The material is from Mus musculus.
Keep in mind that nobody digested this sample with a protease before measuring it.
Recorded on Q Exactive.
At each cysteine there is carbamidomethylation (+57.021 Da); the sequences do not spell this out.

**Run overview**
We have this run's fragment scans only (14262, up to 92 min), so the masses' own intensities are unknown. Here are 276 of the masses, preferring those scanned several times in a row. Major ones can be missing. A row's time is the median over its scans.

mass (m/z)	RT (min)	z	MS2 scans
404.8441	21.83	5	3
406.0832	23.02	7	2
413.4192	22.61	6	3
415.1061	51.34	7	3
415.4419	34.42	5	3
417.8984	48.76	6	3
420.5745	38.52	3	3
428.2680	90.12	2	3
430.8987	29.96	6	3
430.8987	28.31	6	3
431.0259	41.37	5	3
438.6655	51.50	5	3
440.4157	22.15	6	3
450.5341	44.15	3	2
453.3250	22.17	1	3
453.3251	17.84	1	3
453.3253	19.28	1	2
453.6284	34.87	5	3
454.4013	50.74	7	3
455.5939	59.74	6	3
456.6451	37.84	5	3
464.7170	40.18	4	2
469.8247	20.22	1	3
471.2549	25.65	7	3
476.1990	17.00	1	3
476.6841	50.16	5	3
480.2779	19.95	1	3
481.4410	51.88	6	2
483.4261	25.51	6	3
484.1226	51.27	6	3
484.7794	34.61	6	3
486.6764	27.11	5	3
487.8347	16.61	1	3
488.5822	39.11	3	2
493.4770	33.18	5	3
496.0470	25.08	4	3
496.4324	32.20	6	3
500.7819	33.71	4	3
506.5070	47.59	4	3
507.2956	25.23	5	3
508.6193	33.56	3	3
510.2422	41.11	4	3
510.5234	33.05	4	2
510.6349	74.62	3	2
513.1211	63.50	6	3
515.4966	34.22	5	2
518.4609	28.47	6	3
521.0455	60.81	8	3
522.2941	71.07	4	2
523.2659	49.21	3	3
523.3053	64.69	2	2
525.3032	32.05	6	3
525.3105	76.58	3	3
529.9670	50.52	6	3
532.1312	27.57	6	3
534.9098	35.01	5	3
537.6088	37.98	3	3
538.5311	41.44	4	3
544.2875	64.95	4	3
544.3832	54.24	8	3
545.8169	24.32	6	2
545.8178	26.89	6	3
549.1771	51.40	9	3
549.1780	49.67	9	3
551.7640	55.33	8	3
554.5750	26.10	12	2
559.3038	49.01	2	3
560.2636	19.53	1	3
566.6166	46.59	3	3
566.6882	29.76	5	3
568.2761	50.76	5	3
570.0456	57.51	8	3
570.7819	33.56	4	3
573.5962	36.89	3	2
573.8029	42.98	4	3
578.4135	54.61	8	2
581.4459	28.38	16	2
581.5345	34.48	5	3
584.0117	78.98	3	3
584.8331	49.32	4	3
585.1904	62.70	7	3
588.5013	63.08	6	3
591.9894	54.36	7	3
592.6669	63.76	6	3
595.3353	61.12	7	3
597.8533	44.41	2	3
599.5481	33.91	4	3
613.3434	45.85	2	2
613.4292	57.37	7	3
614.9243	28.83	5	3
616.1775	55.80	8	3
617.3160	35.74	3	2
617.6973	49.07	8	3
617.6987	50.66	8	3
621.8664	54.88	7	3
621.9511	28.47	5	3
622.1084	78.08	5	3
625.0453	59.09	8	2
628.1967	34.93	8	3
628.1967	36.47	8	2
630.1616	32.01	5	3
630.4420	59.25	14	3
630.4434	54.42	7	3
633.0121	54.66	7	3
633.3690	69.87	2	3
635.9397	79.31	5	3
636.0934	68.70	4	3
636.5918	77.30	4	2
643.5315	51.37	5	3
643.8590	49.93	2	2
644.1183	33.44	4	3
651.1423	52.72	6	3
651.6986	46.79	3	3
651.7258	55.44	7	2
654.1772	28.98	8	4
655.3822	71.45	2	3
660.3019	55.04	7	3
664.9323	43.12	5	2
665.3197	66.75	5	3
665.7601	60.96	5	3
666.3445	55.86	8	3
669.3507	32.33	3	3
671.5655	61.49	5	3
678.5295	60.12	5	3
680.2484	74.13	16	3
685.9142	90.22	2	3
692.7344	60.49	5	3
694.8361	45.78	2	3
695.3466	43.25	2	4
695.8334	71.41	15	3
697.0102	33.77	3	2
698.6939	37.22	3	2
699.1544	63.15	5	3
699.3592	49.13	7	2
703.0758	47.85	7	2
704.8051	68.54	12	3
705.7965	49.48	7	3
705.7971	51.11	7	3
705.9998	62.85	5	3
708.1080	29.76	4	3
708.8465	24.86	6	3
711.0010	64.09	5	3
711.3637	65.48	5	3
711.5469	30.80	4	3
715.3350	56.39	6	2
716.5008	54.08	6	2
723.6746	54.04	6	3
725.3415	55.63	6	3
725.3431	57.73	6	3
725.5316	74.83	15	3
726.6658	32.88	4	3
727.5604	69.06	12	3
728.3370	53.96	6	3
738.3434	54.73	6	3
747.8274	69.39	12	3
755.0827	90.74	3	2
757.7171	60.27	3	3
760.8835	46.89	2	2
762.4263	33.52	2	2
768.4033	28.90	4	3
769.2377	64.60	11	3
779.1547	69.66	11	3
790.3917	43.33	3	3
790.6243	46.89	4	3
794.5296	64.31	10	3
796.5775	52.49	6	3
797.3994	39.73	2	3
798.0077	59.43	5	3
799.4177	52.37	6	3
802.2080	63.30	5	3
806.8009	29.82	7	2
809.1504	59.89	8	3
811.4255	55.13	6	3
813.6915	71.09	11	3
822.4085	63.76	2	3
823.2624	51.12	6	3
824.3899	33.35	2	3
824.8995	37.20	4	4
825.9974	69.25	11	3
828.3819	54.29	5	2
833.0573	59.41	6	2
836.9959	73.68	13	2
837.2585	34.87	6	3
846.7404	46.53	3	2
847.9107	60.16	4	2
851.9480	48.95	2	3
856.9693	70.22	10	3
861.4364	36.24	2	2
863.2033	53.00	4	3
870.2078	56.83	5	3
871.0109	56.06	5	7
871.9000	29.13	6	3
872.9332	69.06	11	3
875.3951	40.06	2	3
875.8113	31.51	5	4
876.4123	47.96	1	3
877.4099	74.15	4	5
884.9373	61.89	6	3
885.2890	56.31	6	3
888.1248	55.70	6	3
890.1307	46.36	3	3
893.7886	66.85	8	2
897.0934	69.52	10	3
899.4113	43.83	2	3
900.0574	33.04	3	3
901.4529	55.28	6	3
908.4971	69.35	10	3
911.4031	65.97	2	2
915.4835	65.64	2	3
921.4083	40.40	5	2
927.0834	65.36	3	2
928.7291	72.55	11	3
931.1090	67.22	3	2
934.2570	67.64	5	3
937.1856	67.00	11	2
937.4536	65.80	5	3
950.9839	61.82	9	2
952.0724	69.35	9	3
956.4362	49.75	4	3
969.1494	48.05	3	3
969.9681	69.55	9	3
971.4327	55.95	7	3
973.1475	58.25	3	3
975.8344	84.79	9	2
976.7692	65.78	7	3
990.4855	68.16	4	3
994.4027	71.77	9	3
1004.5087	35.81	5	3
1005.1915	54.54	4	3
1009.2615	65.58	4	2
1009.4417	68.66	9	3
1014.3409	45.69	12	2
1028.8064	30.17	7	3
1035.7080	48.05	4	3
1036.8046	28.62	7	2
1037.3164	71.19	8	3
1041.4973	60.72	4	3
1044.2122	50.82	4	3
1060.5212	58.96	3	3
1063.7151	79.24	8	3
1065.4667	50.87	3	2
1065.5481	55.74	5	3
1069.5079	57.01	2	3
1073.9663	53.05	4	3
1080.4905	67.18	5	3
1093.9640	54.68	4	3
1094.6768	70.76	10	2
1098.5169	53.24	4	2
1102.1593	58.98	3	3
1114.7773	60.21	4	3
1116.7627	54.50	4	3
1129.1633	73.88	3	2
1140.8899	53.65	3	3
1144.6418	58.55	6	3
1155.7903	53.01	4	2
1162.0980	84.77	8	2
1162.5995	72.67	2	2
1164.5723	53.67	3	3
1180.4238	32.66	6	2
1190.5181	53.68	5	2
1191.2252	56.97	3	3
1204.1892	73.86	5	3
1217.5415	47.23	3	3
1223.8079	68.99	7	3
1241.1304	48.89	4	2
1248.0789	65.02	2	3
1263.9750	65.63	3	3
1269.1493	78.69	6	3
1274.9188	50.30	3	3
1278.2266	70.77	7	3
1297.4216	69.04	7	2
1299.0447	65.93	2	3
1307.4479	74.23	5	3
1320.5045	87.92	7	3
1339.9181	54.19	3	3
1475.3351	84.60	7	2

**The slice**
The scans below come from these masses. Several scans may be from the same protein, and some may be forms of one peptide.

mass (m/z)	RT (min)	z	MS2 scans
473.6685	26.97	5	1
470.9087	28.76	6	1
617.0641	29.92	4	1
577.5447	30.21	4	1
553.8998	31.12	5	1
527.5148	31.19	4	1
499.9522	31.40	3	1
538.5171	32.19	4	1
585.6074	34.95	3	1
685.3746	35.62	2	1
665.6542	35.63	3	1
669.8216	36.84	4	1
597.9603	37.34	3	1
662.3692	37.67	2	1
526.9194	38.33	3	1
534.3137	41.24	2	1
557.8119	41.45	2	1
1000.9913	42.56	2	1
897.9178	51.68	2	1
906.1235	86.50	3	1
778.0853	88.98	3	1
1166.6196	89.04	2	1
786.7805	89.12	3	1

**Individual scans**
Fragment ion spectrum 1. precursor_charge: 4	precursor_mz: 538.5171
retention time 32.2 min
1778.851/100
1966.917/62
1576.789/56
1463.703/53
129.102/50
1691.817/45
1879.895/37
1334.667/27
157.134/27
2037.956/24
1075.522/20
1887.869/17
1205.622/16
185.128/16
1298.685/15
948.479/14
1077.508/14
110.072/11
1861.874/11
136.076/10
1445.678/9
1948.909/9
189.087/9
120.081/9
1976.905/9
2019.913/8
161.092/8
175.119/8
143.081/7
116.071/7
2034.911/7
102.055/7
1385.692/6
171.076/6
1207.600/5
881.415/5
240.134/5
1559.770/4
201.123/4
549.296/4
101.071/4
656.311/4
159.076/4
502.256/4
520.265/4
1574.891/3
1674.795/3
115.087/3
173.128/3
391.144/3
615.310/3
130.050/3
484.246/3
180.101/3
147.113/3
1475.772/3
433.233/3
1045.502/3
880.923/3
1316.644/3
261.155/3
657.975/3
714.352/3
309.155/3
Explained peaks: [(102.055, "immonium E"), (157.134, "a2"), (159.076, "internal AS"), (161.092, "internal ST-CO"), (171.076, "internal ST-H2O"), (173.128, "internal SL-CO"), (175.119, "y1"), (185.128, "b2"), (189.087, "internal ST"), (201.123, "internal SL"), (391.144, "internal STSD"), (549.296, "y5"), (656.311, "y17+++"), (880.923, "y15-H2O++"), (881.415, "y15-NH3++"), (948.479, "y8"), (1077.508, "y9"), (1205.622, "y10"), (1316.644, "y11-H2O"), (1334.667, "y11"), (1445.678, "y12-H2O"), (1463.703, "y12"), (1559.770, "y13-NH3"), (1576.789, "y13"), (1674.795, "y14-NH3"), (1691.817, "y14"), (1778.851, "y15"), (1861.874, "y16-H2O"), (1879.895, "y16"), (1948.909, "y17-H2O"), (1966.917, "y17"), (1976.905, "b18"), (2037.956, "y18")]
Match: LASTSDIEEKENRESSSLR
Certainty: very high
Protein: Protein phosphatase 1 regulatory subunit 12A (Ppp1r12a, Q9DBR7)

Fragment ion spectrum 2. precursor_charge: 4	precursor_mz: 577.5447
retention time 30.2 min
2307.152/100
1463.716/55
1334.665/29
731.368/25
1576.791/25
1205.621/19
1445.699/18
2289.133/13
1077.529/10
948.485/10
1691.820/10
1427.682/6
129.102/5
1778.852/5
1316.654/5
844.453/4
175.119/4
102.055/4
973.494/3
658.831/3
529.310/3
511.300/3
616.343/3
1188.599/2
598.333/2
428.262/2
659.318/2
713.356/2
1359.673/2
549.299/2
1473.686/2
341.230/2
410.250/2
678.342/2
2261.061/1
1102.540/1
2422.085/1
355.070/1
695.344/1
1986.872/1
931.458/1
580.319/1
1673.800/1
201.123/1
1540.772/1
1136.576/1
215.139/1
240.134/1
Relative to scan 1, the neutral mass is about 156.11 Da heavier. The peaks in common include scan 1's y8, y9, y10, y11, y12, y13, y14 and y15. Shifted by that mass: that scan's b2 to 341.230 (b3 here).
Explained peaks: [(102.055, "immonium E"), (175.119, "y1"), (201.123, "internal SL"), (341.230, "b3"), (410.250, "b4-H2O"), (428.262, "b4"), (511.300, "b5-H2O"), (529.310, "b5"), (549.299, "y5"), (598.333, "b6-H2O"), (616.343, "b6"), (658.831, "y11-H2O++"), (659.318, "y11-NH3++"), (678.342, "y6"), (713.356, "b7-H2O"), (731.368, "b7"), (844.453, "b8"), (931.458, "y8-NH3"), (948.485, "y8"), (973.494, "b9"), (1077.529, "y9"), (1102.540, "b10"), (1188.599, "y10-NH3"), (1205.621, "y10"), (1316.654, "y11-H2O"), (1334.665, "y11"), (1359.673, "b12"), (1445.699, "y12-H2O"), (1463.716, "y12"), (1576.791, "y13"), (1673.800, "y14-H2O"), (1691.820, "y14"), (1778.852, "y15"), (2307.152, "precursor")]
Match: RLASTSDIEEKENRESSSLR
Certainty: very high
Protein: Protein phosphatase 1 regulatory subunit 12A (Ppp1r12a, Q9DBR7)

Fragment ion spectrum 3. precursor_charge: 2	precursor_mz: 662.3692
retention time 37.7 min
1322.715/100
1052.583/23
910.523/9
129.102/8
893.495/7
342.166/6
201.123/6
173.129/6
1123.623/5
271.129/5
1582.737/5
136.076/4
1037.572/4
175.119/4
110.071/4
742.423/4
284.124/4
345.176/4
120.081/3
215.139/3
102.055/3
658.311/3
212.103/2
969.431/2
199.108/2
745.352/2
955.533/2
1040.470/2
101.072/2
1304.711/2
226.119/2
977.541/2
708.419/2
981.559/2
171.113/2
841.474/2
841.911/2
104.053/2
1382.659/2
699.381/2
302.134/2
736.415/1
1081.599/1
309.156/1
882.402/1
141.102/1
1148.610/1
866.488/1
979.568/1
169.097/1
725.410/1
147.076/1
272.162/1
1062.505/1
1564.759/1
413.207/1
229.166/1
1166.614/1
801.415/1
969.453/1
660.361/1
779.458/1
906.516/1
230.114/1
Explained peaks: [(101.072, "immonium Q"), (147.076, "y2"), (173.129, "a2"), (201.123, "b2"), (230.114, "y3-H2O"), (272.162, "b3"), (345.176, "y4"), (708.419, "internal PNVQRI"), (742.423, "y7"), (866.488, "b8"), (955.533, "y9"), (979.568, "b9"), (1052.583, "y10"), (1123.623, "y11")]
Match: TVAPNVQRIPTAG
Certainty: high
Protein: RNA-binding protein 47 (Rbm47, Q91WT8)

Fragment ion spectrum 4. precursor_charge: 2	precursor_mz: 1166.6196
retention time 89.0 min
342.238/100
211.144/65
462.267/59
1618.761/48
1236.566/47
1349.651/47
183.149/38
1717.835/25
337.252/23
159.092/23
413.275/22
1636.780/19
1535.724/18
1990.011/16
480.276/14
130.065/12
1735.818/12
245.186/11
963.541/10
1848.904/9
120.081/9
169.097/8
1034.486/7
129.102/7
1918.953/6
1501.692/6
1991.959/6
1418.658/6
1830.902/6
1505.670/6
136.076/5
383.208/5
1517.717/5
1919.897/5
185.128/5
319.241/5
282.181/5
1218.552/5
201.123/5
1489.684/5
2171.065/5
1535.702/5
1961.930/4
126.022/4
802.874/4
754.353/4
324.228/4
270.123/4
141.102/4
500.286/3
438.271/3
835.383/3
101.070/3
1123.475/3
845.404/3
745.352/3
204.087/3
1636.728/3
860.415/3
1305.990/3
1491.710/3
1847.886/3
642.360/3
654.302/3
Explained peaks: [(101.070, "immonium Q"), (120.081, "immonium F"), (141.102, "internal AP-CO"), (159.092, "immonium W"), (169.097, "internal AP"), (183.149, "internal PL-CO"), (185.128, "internal AL"), (201.123, "b2"), (211.144, "internal PL"), (245.186, "y2"), (282.181, "internal APL"), (324.228, "y3-H2O"), (342.238, "y3"), (413.275, "y4"), (500.286, "internal LWTV"), (835.383, "b7"), (1034.486, "b9"), (1218.552, "b11-H2O"), (1236.566, "b11"), (1349.651, "b12"), (1517.717, "b13-H2O"), (1535.724, "b13"), (1618.761, "b14-H2O"), (1636.780, "b14"), (1717.835, "b15-H2O"), (1830.902, "b16-H2O")]
Match: LSFDESRAQMALWTVLAAPLL
Certainty: very high
Protein: Alpha-N-acetylgalactosaminidase (Naga, Q9QWR8)

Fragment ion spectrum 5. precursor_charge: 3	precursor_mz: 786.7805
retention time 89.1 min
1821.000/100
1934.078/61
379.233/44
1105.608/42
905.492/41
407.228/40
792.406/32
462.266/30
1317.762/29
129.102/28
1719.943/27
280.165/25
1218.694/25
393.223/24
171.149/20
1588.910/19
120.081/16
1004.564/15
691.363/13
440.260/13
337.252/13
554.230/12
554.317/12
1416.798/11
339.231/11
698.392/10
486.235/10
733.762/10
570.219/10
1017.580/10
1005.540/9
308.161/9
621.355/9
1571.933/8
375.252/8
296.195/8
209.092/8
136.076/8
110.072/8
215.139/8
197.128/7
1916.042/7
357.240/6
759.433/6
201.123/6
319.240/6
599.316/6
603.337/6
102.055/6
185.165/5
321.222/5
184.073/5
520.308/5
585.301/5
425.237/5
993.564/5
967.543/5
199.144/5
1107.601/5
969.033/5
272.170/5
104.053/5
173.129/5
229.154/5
Explained peaks: [(102.055, "a1"), (104.053, "immonium M"), (110.072, "immonium H"), (171.149, "internal VV-CO"), (173.129, "internal TV-CO"), (197.128, "internal PV"), (199.144, "internal VV"), (201.123, "internal TV"), (209.092, "b2-H2O"), (215.139, "internal IT"), (272.170, "y2"), (296.195, "internal PVV"), (308.161, "b3-H2O"), (407.228, "b4-H2O"), (425.237, "b4"), (440.260, "y4"), (520.308, "b5-H2O"), (621.355, "b6-H2O"), (691.363, "y6"), (759.433, "y14++"), (792.406, "y7"), (905.492, "y8"), (967.543, "y18++"), (1004.564, "y9"), (1105.608, "y10"), (1218.694, "y11"), (1317.762, "y12"), (1588.910, "y15"), (1719.943, "y16"), (1821.000, "y17"), (1934.078, "y18")]
Match: EPVVITMATVVLTVLTHNPAPR
Certainty: very high
Protein: Tapasin (Tapbp, Q9R233)

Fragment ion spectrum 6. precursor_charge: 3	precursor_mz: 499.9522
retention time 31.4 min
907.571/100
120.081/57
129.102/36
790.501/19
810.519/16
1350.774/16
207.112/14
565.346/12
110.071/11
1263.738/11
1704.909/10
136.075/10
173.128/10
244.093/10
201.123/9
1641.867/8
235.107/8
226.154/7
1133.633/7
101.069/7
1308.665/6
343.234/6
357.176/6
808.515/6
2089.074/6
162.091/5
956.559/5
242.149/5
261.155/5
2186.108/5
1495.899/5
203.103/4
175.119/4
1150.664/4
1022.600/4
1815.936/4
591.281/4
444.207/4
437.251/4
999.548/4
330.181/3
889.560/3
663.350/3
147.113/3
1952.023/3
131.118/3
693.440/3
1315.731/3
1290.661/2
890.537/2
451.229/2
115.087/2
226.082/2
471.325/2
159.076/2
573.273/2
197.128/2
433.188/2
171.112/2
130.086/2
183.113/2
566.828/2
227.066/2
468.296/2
Explained peaks: [(120.081, "immonium F"), (173.128, "internal SL-CO"), (183.113, "internal SL-H2O"), (201.123, "internal SL"), (207.112, "a2"), (226.154, "internal KP"), (235.107, "b2"), (242.149, "internal LQ"), (244.093, "internal QD"), (330.181, "b3-H2O"), (343.234, "y3"), (357.176, "internal LQD"), (437.251, "internal PPNK"), (444.207, "internal SLQD"), (471.325, "y4"), (565.346, "internal PPNKK"), (566.828, "y10-H2O++"), (573.273, "b5-H2O"), (591.281, "b5"), (693.440, "internal PNKKPK"), (810.519, "y7"), (890.537, "y8-NH3"), (907.571, "y8"), (1022.600, "y9"), (1133.633, "y10-NH3"), (1150.664, "y10"), (1263.738, "y11"), (1350.774, "y12")]
Match: FSLQDPPNKKPKV
Certainty: very high
Protein: UDP-glucose 6-dehydrogenase (Ugdh, O70475)

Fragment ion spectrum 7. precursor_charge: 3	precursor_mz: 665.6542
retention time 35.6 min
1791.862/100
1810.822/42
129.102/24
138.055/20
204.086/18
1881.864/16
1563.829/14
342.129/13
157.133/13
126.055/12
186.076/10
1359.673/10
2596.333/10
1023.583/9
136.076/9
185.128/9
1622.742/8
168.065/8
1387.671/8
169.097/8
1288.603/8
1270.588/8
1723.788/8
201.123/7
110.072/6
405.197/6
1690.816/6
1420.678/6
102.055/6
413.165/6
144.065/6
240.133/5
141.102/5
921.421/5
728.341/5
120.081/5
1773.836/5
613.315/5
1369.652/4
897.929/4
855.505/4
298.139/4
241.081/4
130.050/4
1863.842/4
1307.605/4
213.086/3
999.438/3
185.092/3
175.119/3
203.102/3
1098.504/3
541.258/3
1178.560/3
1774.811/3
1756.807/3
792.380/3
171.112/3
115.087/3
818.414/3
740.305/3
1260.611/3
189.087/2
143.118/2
Against scan 1, the neutral mass is about 156.10 Da lighter. Recurring here: scan 1's b2. Shifted by that mass: scan 1's y8 to 792.380 (y7 here), y9 to 921.421 (y8 here), y11 to 1178.560 (y10 here), y12 to 1307.605 (y11 here), y13 to 1420.678 (y12 here).
Explained peaks: [(102.055, "immonium E"), (157.133, "a2"), (185.128, "b2"), (201.123, "y2-H2O"), (792.380, "y7"), (921.421, "y8"), (1178.560, "y10"), (1307.605, "y11"), (1420.678, "y12"), (1622.742, "y14"), (1723.788, "y15"), (1810.822, "y16"), (1863.842, "b17"), (1881.864, "y17")]
Match: LASTSDIEEKENRESSSL
Certainty: very high
Protein: Protein phosphatase 1 regulatory subunit 12A (Ppp1r12a, Q9DBR7)

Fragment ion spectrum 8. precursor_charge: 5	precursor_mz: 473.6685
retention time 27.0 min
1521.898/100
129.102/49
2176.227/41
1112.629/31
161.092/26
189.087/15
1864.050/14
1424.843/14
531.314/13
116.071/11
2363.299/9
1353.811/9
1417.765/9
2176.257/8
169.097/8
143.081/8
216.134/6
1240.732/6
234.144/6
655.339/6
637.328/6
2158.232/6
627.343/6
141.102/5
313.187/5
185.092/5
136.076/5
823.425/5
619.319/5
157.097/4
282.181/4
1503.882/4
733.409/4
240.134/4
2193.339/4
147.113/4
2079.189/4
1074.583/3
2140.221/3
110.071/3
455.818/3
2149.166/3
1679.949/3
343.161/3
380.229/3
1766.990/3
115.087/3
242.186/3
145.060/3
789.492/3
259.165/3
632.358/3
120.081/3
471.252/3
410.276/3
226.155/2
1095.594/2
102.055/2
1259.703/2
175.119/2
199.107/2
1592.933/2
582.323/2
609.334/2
Explained peaks: [(129.102, "y1-H2O"), (141.102, "internal AP-CO"), (147.113, "y1"), (157.097, "internal SP-CO"), (161.092, "a2"), (169.097, "internal AP"), (185.092, "internal SP"), (189.087, "b2"), (199.107, "internal TP"), (216.134, "y2-H2O"), (226.155, "internal KP"), (234.144, "y2"), (240.134, "internal APA"), (242.186, "internal LK"), (282.181, "internal PAL"), (313.187, "internal PSK"), (343.161, "internal PSSA"), (380.229, "internal KPGP"), (410.276, "internal PALK"), (531.314, "y5"), (582.323, "internal PGPKTT"), (632.358, "y6"), (733.409, "y7"), (1095.594, "y11-NH3"), (1112.629, "y11"), (1240.732, "y12"), (1353.811, "y13"), (1424.843, "y14"), (1503.882, "y15-H2O"), (1521.898, "y15"), (1592.933, "y16"), (1679.949, "y17"), (1766.990, "y18"), (1864.050, "y19"), (2079.189, "y21"), (2158.232, "y22-H2O"), (2176.227, "y22")]
Match: TSPSKPSSAPALKPGPKTTPTVSK
Certainty: very high
Protein: Microtubule-associated protein 4 (Map4, P27546)

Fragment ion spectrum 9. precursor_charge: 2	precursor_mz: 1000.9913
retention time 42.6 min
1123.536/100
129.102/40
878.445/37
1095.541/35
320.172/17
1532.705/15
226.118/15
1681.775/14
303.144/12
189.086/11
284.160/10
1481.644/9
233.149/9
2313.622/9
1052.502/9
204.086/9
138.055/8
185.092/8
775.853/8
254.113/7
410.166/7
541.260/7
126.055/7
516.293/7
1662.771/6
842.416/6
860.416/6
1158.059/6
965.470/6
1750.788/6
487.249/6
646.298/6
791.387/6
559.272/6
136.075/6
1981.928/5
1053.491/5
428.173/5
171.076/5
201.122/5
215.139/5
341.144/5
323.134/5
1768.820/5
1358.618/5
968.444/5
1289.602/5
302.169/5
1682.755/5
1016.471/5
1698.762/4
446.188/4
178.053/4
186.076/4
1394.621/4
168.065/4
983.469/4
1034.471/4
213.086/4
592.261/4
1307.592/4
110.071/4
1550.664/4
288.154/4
Explained peaks: [(136.075, "immonium Y"), (171.076, "internal ST-H2O"), (185.092, "internal PS"), (189.086, "internal ST"), (201.122, "internal SL"), (215.139, "y2-H2O"), (233.149, "y2"), (284.160, "internal PVS"), (288.154, "internal VST"), (302.169, "y3-H2O"), (303.144, "b2-NH3"), (320.172, "b2"), (446.188, "internal PSSSS"), (516.293, "b4"), (559.272, "internal PVSTSS"), (775.853, "b16-H2O++"), (860.416, "b8-H2O"), (878.445, "b8"), (965.470, "b9"), (1052.502, "b10"), (1095.541, "a11"), (1123.536, "b11"), (1289.602, "b13-H2O"), (1768.820, "b18")]
Match: YRPVSTSSSSAPSSSSLSTL
Certainty: high
Protein: Protein phosphatase 1 regulatory subunit 12A (Ppp1r12a, Q9DBR7)

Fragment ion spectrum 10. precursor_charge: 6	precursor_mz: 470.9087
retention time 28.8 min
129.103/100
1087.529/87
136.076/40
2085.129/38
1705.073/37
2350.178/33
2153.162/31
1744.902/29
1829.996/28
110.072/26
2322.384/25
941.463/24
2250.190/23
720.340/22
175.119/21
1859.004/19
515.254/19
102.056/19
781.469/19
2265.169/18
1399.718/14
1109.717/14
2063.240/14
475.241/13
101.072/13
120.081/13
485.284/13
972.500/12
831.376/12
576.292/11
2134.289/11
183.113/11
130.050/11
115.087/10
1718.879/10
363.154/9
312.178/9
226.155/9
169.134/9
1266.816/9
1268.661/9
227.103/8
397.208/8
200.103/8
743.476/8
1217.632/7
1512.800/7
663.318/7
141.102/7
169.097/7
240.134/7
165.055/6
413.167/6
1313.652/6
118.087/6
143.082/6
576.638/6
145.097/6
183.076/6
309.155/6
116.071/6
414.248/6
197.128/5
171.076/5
Explained peaks: [(102.056, "immonium E"), (110.072, "immonium H"), (136.076, "immonium Y"), (175.119, "y1"), (312.178, "y2"), (475.241, "y3"), (576.292, "y4"), (663.318, "y5"), (720.340, "y6"), (831.376, "y7-H2O"), (972.500, "b7"), (1087.529, "b8"), (1744.902, "b14")]
Match: TRRKWEDDLKKNSSINEGSTYHR
Certainty: high
Protein: Protein phosphatase 1 regulatory subunit 12A (Ppp1r12a, Q9DBR7)

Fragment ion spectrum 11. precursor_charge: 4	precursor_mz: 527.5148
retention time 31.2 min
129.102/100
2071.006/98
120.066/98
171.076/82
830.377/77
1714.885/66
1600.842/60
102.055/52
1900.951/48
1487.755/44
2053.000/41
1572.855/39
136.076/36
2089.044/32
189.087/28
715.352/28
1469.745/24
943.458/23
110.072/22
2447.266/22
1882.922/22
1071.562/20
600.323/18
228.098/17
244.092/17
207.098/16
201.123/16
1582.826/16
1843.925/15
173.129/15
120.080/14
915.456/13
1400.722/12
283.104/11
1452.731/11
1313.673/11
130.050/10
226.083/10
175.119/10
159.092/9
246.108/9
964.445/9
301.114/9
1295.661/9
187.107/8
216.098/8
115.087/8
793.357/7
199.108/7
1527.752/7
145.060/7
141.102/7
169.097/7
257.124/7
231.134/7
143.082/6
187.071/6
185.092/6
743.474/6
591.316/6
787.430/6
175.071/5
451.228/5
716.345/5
Explained peaks: [(102.055, "y1-H2O"), (120.066, "y1"), (145.060, "internal GS"), (159.092, "immonium W"), (173.129, "internal SI-CO"), (175.071, "internal SS"), (187.071, "internal EG"), (189.087, "y2-H2O"), (201.123, "internal SI"), (207.098, "y2"), (216.098, "internal NE-CO"), (226.083, "internal NE-H2O"), (244.092, "internal NE"), (246.108, "y3-H2O"), (283.104, "internal NEG-H2O"), (301.114, "internal NEG"), (591.316, "b9-H2O++"), (600.323, "b4"), (715.352, "b5"), (830.377, "b6"), (943.458, "b7"), (1071.562, "b8"), (1400.722, "b11"), (1469.745, "b12-H2O"), (1487.755, "b12"), (1572.855, "a13"), (1582.826, "b13-H2O"), (1600.842, "b13"), (1714.885, "b14"), (1843.925, "b15"), (1882.922, "b16-H2O"), (1900.951, "b16")]
Match: RKWEDDLKKNSSINEGST
Certainty: very high
Protein: Protein phosphatase 1 regulatory subunit 12A (Ppp1r12a, Q9DBR7)

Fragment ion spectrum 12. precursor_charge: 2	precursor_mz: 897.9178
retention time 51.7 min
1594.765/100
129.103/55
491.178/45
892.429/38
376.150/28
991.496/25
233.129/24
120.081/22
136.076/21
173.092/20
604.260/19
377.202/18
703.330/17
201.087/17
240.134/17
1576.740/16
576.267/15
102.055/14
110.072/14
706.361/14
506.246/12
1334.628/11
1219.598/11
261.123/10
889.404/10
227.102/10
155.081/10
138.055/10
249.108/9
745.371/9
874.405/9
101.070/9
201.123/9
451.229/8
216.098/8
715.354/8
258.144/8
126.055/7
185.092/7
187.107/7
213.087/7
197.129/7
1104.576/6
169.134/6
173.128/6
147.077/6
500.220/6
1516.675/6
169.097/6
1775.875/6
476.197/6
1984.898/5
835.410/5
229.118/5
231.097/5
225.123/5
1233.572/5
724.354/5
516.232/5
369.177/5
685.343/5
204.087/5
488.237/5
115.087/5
Explained peaks: [(102.055, "immonium E"), (136.076, "immonium Y"), (173.092, "a2"), (173.128, "internal TV-CO"), (201.087, "b2"), (201.123, "internal TV"), (227.102, "internal EP"), (229.118, "internal DI"), (231.097, "y2-H2O"), (233.129, "internal PY-CO"), (240.134, "internal EK-H2O"), (249.108, "y2"), (258.144, "internal EK"), (261.123, "internal PY"), (376.150, "internal PYD"), (377.202, "y3"), (488.237, "y4-H2O"), (491.178, "internal PYDD"), (506.246, "y4"), (604.260, "internal PYDDI"), (703.330, "internal PYDDIV"), (706.361, "y6"), (835.410, "y7"), (874.405, "y8-H2O"), (889.404, "precursor-NH3++"), (892.429, "y8"), (991.496, "y9"), (1104.576, "y10"), (1219.598, "y11"), (1334.628, "y12"), (1576.740, "y14-H2O"), (1594.765, "y14")]
Match: AEPYDDIVGETVEKTE
Certainty: very high
Protein: Microtubule-associated protein 4 (Map4, P27546)

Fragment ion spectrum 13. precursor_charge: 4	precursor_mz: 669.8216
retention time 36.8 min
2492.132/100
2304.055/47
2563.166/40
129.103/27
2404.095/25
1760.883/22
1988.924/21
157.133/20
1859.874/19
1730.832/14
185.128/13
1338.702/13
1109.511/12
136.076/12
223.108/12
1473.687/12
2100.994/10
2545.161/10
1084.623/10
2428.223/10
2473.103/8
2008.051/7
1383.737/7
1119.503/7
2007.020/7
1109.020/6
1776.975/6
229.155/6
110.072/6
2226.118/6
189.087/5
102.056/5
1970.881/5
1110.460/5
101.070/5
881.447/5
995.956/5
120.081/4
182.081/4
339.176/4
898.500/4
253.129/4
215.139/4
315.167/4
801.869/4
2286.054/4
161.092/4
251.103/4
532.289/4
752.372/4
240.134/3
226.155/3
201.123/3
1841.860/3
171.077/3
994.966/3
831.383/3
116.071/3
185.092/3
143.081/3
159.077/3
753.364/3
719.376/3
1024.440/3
Compared with scan 1, this peptide measures about 525.22 Da heavier. Recurring here: that scan's b2. Moved by the same mass: that scan's y8 to 1473.687 (y13 here), y10 to 1730.832 (y15 here), y11 to 1859.874 (y16 here), y12 to 1988.924 (y17 here), y15 to 2304.055 (y20 here).
Explained peaks: [(102.056, "immonium E"), (136.076, "immonium Y"), (157.133, "a2"), (159.077, "internal AS"), (161.092, "internal ST-CO"), (171.077, "internal ST-H2O"), (182.081, "y1"), (185.128, "b2"), (189.087, "internal ST"), (201.123, "internal SL"), (251.103, "y2-H2O"), (831.383, "y22+++"), (994.966, "y17++"), (1109.020, "y19++"), (1473.687, "y13"), (1730.832, "y15"), (1841.860, "y16-H2O"), (1859.874, "y16"), (1970.881, "y17-H2O"), (1988.924, "y17"), (2286.054, "y20-H2O"), (2304.055, "y20"), (2492.132, "y22"), (2545.161, "y23-H2O"), (2563.166, "y23")]
Match: LASTSDIEEKENRESSSLRTSSSY
Certainty: high
Protein: Protein phosphatase 1 regulatory subunit 12A (Ppp1r12a, Q9DBR7)

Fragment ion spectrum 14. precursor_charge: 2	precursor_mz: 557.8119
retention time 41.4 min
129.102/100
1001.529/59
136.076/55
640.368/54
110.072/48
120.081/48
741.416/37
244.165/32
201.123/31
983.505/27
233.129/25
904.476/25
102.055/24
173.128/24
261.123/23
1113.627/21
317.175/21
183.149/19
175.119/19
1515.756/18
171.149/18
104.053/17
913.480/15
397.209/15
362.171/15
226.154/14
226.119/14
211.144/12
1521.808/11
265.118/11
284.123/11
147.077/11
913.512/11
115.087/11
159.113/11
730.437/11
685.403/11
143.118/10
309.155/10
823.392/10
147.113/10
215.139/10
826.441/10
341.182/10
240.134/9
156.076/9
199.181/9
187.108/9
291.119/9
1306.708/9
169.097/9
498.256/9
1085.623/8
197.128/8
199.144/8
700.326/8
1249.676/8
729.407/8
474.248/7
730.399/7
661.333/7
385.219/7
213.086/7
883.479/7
Explained peaks: [(102.055, "immonium E"), (129.102, "y1-H2O"), (136.076, "immonium Y"), (147.113, "y1"), (183.149, "a2"), (211.144, "b2"), (226.154, "y2-H2O"), (244.165, "y2"), (284.123, "internal PGE"), (362.171, "internal PYT"), (397.209, "internal PGEI"), (640.368, "y6"), (741.416, "y7"), (904.476, "y8"), (1001.529, "y9")]
Match: IPYTPGEIPK
Certainty: very high
Protein: UDP-glucose 6-dehydrogenase (Ugdh, O70475)

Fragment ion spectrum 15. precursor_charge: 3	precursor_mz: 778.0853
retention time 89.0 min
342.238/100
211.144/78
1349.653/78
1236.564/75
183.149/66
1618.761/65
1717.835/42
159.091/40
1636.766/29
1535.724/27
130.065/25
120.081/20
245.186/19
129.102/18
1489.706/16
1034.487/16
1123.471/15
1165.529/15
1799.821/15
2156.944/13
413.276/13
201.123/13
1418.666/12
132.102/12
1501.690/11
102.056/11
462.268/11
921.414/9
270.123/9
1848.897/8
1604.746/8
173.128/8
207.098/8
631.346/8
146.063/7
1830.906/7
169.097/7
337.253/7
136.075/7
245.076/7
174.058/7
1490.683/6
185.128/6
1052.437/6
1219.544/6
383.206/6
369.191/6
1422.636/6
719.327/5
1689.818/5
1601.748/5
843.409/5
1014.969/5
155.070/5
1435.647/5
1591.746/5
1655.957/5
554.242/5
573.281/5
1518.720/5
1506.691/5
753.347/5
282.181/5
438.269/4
The same neutral mass as scan 4, in a different charge state and at about the same time. Shared peaks include that scan's b9, b11, b12, b13, b14, y2, y3 and y4.
Explained peaks: [(102.056, "immonium E"), (120.081, "immonium F"), (132.102, "y1"), (159.091, "immonium W"), (169.097, "internal AP"), (173.128, "a2"), (183.149, "internal PL-CO"), (185.128, "internal AL"), (201.123, "b2"), (211.144, "internal PL"), (245.076, "internal DE"), (245.186, "y2"), (282.181, "internal APL"), (342.238, "y3"), (413.276, "y4"), (1034.487, "b9"), (1165.529, "b10"), (1219.544, "b11-NH3"), (1236.564, "b11"), (1349.653, "b12"), (1518.720, "b13-NH3"), (1535.724, "b13"), (1618.761, "b14-H2O"), (1636.766, "b14"), (1717.835, "b15-H2O"), (1830.906, "b16-H2O")]
Match: LSFDESRAQMALWTVLAAPLL
Certainty: very high
Protein: Alpha-N-acetylgalactosaminidase (Naga, Q9QWR8)

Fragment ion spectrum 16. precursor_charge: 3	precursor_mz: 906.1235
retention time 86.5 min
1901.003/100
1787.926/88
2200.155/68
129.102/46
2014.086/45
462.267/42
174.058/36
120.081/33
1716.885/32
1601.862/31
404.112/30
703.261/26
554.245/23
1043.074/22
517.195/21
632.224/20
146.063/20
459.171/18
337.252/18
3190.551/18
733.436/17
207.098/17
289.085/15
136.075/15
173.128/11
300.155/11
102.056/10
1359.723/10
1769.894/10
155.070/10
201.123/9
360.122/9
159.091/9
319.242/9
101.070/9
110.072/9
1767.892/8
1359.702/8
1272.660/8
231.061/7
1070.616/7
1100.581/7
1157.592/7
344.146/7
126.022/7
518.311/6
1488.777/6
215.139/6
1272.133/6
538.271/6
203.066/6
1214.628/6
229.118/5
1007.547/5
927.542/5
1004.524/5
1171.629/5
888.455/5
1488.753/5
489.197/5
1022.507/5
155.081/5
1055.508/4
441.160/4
Explained peaks: [(102.056, "immonium E"), (110.072, "immonium H"), (120.081, "immonium F"), (146.063, "a1"), (173.128, "internal IS-CO"), (174.058, "b1"), (201.123, "internal IS"), (203.066, "internal DD-CO"), (229.118, "internal DL"), (231.061, "internal DD"), (289.085, "b2"), (300.155, "internal LDA"), (344.146, "internal DDL"), (404.112, "b3"), (459.171, "internal DDLD"), (489.197, "a4"), (517.195, "b4"), (518.311, "y4"), (632.224, "b5"), (703.261, "b6"), (733.436, "y6"), (1007.547, "y18++"), (1043.074, "y19++"), (1070.616, "y9"), (1100.581, "y20++"), (1214.628, "y22++"), (1272.133, "y23++"), (1359.723, "y12"), (1488.777, "y13"), (1601.862, "y14"), (1716.885, "y15"), (1769.894, "y16-H2O"), (1787.926, "y16"), (1901.003, "y17"), (2014.086, "y18"), (2200.155, "y20")]
Match: [+42.0106]-MDDLDALLADLESTTSHISKRPVF
Certainty: very high
Protein: Paxillin (Pxn, Q8VI36)

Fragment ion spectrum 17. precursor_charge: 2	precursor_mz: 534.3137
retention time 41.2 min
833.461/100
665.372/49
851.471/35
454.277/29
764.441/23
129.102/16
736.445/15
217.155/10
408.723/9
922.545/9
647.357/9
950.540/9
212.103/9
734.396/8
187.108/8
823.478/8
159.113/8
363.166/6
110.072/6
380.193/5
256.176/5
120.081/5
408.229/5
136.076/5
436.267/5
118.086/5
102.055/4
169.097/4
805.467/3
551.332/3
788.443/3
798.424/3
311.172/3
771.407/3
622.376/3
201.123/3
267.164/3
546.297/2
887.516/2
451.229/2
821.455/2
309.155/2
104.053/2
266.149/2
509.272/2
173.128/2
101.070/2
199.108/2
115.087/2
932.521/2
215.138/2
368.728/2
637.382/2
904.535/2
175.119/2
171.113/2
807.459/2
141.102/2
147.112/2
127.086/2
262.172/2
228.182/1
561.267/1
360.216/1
Explained peaks: [(118.086, "y1"), (159.113, "internal VS-CO"), (169.097, "internal VS-H2O"), (171.113, "internal PT-CO"), (187.108, "internal VS"), (199.108, "internal PT"), (212.103, "internal PN"), (217.155, "y2"), (228.182, "a2"), (256.176, "b2"), (267.164, "b5-H2O++"), (311.172, "internal PNV"), (436.267, "b4-H2O"), (454.277, "b4"), (509.272, "internal PTPNV"), (551.332, "b5"), (637.382, "a6"), (647.357, "b6-H2O"), (665.372, "b6"), (736.445, "a7"), (764.441, "b7"), (823.478, "a8"), (833.461, "b8-H2O"), (851.471, "b8"), (922.545, "a9"), (950.540, "b9")]
Match: RVPTPNVSVV
Certainty: very high
Protein: Glyceraldehyde-3-phosphate dehydrogenase (Gapdh, P16858) (or a close relative)

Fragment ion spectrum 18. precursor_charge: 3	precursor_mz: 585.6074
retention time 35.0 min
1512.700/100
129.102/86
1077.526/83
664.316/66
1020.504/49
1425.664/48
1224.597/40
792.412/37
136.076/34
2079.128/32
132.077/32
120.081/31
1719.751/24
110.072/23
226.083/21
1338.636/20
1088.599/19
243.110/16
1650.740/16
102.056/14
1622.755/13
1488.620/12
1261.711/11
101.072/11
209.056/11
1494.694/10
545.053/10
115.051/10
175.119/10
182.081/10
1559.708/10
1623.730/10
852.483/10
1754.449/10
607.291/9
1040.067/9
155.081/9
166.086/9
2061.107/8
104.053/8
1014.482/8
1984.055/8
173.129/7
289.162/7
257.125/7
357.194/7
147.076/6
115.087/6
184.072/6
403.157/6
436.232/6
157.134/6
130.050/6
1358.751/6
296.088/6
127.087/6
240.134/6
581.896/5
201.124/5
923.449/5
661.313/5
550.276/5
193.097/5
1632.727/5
Explained peaks: [(101.072, "immonium Q"), (104.053, "immonium M"), (115.051, "internal GG"), (120.081, "immonium F"), (127.087, "internal GP-CO"), (155.081, "internal GP"), (175.119, "y1"), (226.083, "b2-NH3"), (243.110, "b2"), (289.162, "y3"), (357.194, "internal PMK"), (436.232, "y4"), (550.276, "y5"), (607.291, "y6"), (661.313, "y13-NH3++"), (664.316, "y7"), (792.412, "y8"), (923.449, "y9"), (1020.504, "y10"), (1077.526, "y11"), (1224.597, "y12"), (1338.636, "y13"), (1425.664, "y14"), (1494.694, "y15-H2O"), (1512.700, "y15"), (1622.755, "y16-H2O"), (1623.730, "y16-NH3")]
Match: NQSSNFGPMKGGNFGGR
Certainty: very high
Protein: Heterogeneous nuclear ribonucleoprotein A1 (Hnrnpa1, P49312)

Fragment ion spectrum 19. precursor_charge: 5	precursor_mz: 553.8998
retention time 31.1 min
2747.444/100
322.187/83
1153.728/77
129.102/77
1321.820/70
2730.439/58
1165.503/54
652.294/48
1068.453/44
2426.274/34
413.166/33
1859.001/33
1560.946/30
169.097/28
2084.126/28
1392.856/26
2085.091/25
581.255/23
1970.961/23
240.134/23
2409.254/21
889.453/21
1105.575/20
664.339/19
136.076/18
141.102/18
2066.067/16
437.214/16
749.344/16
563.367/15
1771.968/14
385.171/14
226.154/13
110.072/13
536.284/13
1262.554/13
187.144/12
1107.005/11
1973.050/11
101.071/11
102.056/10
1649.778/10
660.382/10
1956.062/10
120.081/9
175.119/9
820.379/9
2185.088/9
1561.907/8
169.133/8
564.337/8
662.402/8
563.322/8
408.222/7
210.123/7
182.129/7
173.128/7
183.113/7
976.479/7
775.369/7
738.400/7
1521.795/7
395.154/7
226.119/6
Explained peaks: [(101.071, "a1"), (102.056, "immonium E"), (110.072, "immonium H"), (120.081, "immonium F"), (175.119, "y1"), (210.123, "b2-H2O"), (322.187, "y2"), (437.214, "y3"), (536.284, "y4"), (563.367, "b5-H2O"), (664.339, "y5"), (775.369, "y6-NH3"), (889.453, "y7"), (976.479, "y8"), (1771.968, "b15-H2O"), (1859.001, "b16-H2O"), (1956.062, "b17-H2O"), (1970.961, "y16"), (2084.126, "b18-H2O"), (2085.091, "b18-NH3"), (2185.088, "y18"), (2426.274, "b21-H2O")]
Match: QVKPKTISEEERKVHSPQQVDFR
Certainty: high
Protein: Myosin light chain kinase, smooth muscle (Mylk, Q6PDN3)

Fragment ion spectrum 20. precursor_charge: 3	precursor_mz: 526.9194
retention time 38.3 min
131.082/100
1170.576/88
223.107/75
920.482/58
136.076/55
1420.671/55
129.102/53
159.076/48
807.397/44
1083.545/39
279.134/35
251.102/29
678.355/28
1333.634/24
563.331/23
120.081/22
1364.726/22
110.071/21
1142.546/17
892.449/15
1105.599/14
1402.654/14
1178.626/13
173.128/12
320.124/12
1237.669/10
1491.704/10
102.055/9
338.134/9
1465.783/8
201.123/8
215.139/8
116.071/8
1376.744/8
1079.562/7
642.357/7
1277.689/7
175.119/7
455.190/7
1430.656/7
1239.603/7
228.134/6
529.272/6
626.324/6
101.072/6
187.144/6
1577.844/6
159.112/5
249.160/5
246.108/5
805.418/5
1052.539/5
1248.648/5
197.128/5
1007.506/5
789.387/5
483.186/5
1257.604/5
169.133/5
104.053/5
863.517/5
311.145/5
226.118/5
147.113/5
Explained peaks: [(102.055, "immonium E"), (131.082, "a2"), (136.076, "immonium Y"), (159.076, "b2"), (223.107, "internal SY-CO"), (246.108, "b3"), (251.102, "internal SY"), (279.134, "y2"), (320.124, "internal SYS-H2O"), (338.134, "internal SYS"), (529.272, "internal EDRK"), (563.331, "y4"), (678.355, "y5"), (789.387, "y6-H2O"), (807.397, "y6"), (920.482, "y7"), (1083.545, "y8"), (1170.576, "y9"), (1333.634, "y10"), (1402.654, "y11-H2O"), (1420.671, "y11"), (1491.704, "y12")]
Match: SASYSYLEDRKPY
Certainty: very high
Protein: Protein phosphatase 1 regulatory subunit 12A (Ppp1r12a, Q9DBR7)

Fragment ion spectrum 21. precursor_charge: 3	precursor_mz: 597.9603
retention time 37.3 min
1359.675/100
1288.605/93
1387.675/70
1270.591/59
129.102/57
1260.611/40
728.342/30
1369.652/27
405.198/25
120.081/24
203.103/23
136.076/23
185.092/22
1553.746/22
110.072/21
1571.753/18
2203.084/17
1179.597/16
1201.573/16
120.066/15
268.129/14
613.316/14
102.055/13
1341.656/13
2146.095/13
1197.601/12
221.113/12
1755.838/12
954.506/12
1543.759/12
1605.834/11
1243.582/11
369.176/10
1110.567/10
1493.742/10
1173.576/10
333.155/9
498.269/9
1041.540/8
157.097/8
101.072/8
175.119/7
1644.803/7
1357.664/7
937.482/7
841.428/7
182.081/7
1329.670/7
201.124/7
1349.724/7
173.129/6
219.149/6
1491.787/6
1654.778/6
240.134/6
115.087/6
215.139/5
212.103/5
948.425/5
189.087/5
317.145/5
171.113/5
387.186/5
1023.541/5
Explained peaks: [(101.072, "immonium Q"), (102.055, "y1-H2O"), (120.066, "y1"), (157.097, "internal PS-CO"), (173.129, "internal IS-CO"), (185.092, "internal PS"), (189.087, "internal ST"), (201.124, "internal IS"), (203.103, "y2-H2O"), (221.113, "y2"), (387.186, "y4-H2O"), (405.198, "y4"), (613.316, "b5"), (728.342, "b6"), (841.428, "b7"), (937.482, "b8-NH3"), (954.506, "b8"), (1023.541, "b9-H2O"), (1041.540, "b9"), (1173.576, "a10"), (1201.573, "b10"), (1260.611, "a11"), (1270.591, "b11-H2O"), (1288.605, "b11"), (1359.675, "a12"), (1369.652, "b12-H2O"), (1387.675, "b12"), (1543.759, "a14"), (1553.746, "b14-H2O"), (1571.753, "b14")]
Match: GRRQDDLISCSVPSTT
Certainty: very high
Protein: Protein phosphatase 1 regulatory subunit 12A (Ppp1r12a, Q9DBR7)

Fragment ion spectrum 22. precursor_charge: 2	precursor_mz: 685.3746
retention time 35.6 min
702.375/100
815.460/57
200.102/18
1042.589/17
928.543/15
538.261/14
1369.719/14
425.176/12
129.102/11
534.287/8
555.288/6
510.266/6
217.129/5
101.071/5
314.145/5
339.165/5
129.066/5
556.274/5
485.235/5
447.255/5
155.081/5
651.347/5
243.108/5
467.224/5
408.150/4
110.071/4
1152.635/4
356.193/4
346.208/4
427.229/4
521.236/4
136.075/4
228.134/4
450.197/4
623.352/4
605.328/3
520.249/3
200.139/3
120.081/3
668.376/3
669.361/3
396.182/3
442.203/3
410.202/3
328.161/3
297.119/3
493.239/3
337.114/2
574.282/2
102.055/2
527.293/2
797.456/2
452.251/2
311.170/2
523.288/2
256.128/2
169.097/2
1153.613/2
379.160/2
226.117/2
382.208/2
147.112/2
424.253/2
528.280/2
Explained peaks: [(101.071, "a2"), (129.066, "b2"), (129.102, "y1-H2O"), (147.112, "y1"), (169.097, "internal PA"), (200.102, "b3"), (200.139, "y2-H2O"), (228.134, "internal NI"), (243.108, "internal QN"), (256.128, "internal PAS"), (314.145, "internal AQN"), (328.161, "b4"), (346.208, "y4"), (356.193, "internal QNI"), (425.176, "b5-NH3"), (427.229, "internal AQNI"), (442.203, "b5"), (447.255, "y5"), (485.235, "internal PASTGA"), (527.293, "a6"), (534.287, "y6"), (538.261, "b6-NH3"), (555.288, "b6"), (605.328, "y7"), (651.347, "b7-NH3"), (668.376, "b7"), (702.375, "y8"), (797.456, "y9-H2O"), (815.460, "y9"), (928.543, "y10"), (1042.589, "y11"), (1152.635, "y12-H2O"), (1153.613, "y12-NH3")]
Match: GAAQNIIPASTGAAK
Certainty: very high
Protein: Glyceraldehyde-3-phosphate dehydrogenase (Gapdh, P16858)

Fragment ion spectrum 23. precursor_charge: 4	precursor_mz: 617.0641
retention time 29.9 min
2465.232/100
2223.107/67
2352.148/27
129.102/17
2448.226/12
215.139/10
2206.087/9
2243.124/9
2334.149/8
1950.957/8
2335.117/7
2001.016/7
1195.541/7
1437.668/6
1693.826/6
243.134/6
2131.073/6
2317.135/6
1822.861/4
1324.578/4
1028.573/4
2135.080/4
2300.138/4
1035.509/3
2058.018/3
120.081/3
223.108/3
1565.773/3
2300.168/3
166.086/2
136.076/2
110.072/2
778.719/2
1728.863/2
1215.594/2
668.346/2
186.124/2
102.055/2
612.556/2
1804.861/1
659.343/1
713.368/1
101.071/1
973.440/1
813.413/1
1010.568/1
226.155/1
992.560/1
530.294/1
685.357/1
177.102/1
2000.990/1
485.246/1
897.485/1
Explained peaks: [(102.055, "immonium E"), (120.081, "immonium F"), (166.086, "y1"), (186.124, "internal GK"), (215.139, "a2"), (223.108, "y2"), (243.134, "b2"), (612.556, "precursor-H2O++++"), (1010.568, "b10-H2O"), (1028.573, "b10"), (1035.509, "y10"), (1195.541, "y11"), (1324.578, "y12"), (1437.668, "y13"), (1565.773, "y14"), (1693.826, "y16"), (1804.861, "y17-H2O"), (1822.861, "y17"), (1950.957, "y18"), (2000.990, "b19"), (2206.087, "y21-NH3"), (2223.107, "y21"), (2243.124, "b21"), (2300.168, "b22"), (2334.149, "y22-H2O"), (2335.117, "y22-NH3"), (2352.148, "y22"), (2465.232, "precursor")]
Match: IESGKKEGAKLECGGGRWGNKGF
Certainty: very high
Protein: Aldehyde dehydrogenase 1A1 (Aldh1a1, P24549) (or a close relative)

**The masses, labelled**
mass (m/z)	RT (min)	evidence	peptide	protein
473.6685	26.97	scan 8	TSPSKPSSAPALKPGPKTTPTVSK	Map4
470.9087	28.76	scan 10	TRRKWEDDLKKNSSINEGSTYHR	Ppp1r12a
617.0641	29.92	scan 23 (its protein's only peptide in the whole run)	IESGKKEGAKLECGGGRWGNKGF	Aldh1a1 (or a close relative) (rests on one peptide)
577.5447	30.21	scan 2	RLASTSDIEEKENRESSSLR	Ppp1r12a
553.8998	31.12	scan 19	QVKPKTISEEERKVHSPQQVDFR	Mylk
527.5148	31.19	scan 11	RKWEDDLKKNSSINEGST	Ppp1r12a
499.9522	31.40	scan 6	FSLQDPPNKKPKV	Ugdh
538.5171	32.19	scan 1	LASTSDIEEKENRESSSLR	Ppp1r12a
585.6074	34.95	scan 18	NQSSNFGPMKGGNFGGR	Hnrnpa1
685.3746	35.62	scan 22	GAAQNIIPASTGAAK	Gapdh
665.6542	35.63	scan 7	LASTSDIEEKENRESSSL	Ppp1r12a
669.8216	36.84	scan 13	LASTSDIEEKENRESSSLRTSSSY	Ppp1r12a
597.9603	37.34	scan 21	GRRQDDLISCSVPSTT	Ppp1r12a
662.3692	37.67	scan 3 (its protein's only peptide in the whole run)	TVAPNVQRIPTAG	Rbm47 (rests on one peptide)
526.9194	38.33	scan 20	SASYSYLEDRKPY	Ppp1r12a
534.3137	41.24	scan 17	RVPTPNVSVV	Gapdh (or a close relative)
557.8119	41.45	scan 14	IPYTPGEIPK	Ugdh
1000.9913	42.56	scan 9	YRPVSTSSSSAPSSSSLSTL	Ppp1r12a
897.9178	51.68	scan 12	AEPYDDIVGETVEKTE	Map4
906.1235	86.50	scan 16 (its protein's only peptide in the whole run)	[+42.0106]-MDDLDALLADLESTTSHISKRPVF	Pxn (rests on one peptide)
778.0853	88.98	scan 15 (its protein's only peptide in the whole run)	LSFDESRAQMALWTVLAAPLL	Naga (rests on one peptide)
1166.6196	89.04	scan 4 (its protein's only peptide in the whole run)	LSFDESRAQMALWTVLAAPLL	Naga (rests on one peptide)
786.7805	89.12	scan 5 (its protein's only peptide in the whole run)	EPVVITMATVVLTVLTHNPAPR	Tapbp (rests on one peptide)

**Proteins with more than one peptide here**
- Scans 1, 2, 7, 9, 10, 11, 13, 20 and 21: 9 peptides of Protein phosphatase 1 regulatory subunit 12A (Ppp1r12a, Q9DBR7). These scans cover residues 504-551, 556-571, 767-786 and 907-919 of its 1029 residues.
- Scans 6 and 14: 2 peptides of UDP-glucose 6-dehydrogenase (Ugdh, O70475). These scans cover residues 471-493 of its 493 residues.
- Scans 8 and 12: 2 peptides of Microtubule-associated protein 4 (Map4, P27546). These scans cover residues 31-46 and 759-782 of its 1125 residues.
- Scans 17 and 22: 2 peptides of Glyceraldehyde-3-phosphate dehydrogenase (Gapdh, P16858). These scans cover residues 199-213 and 232-241 of its 333 residues. 1 of the peptides could also come from a close relative.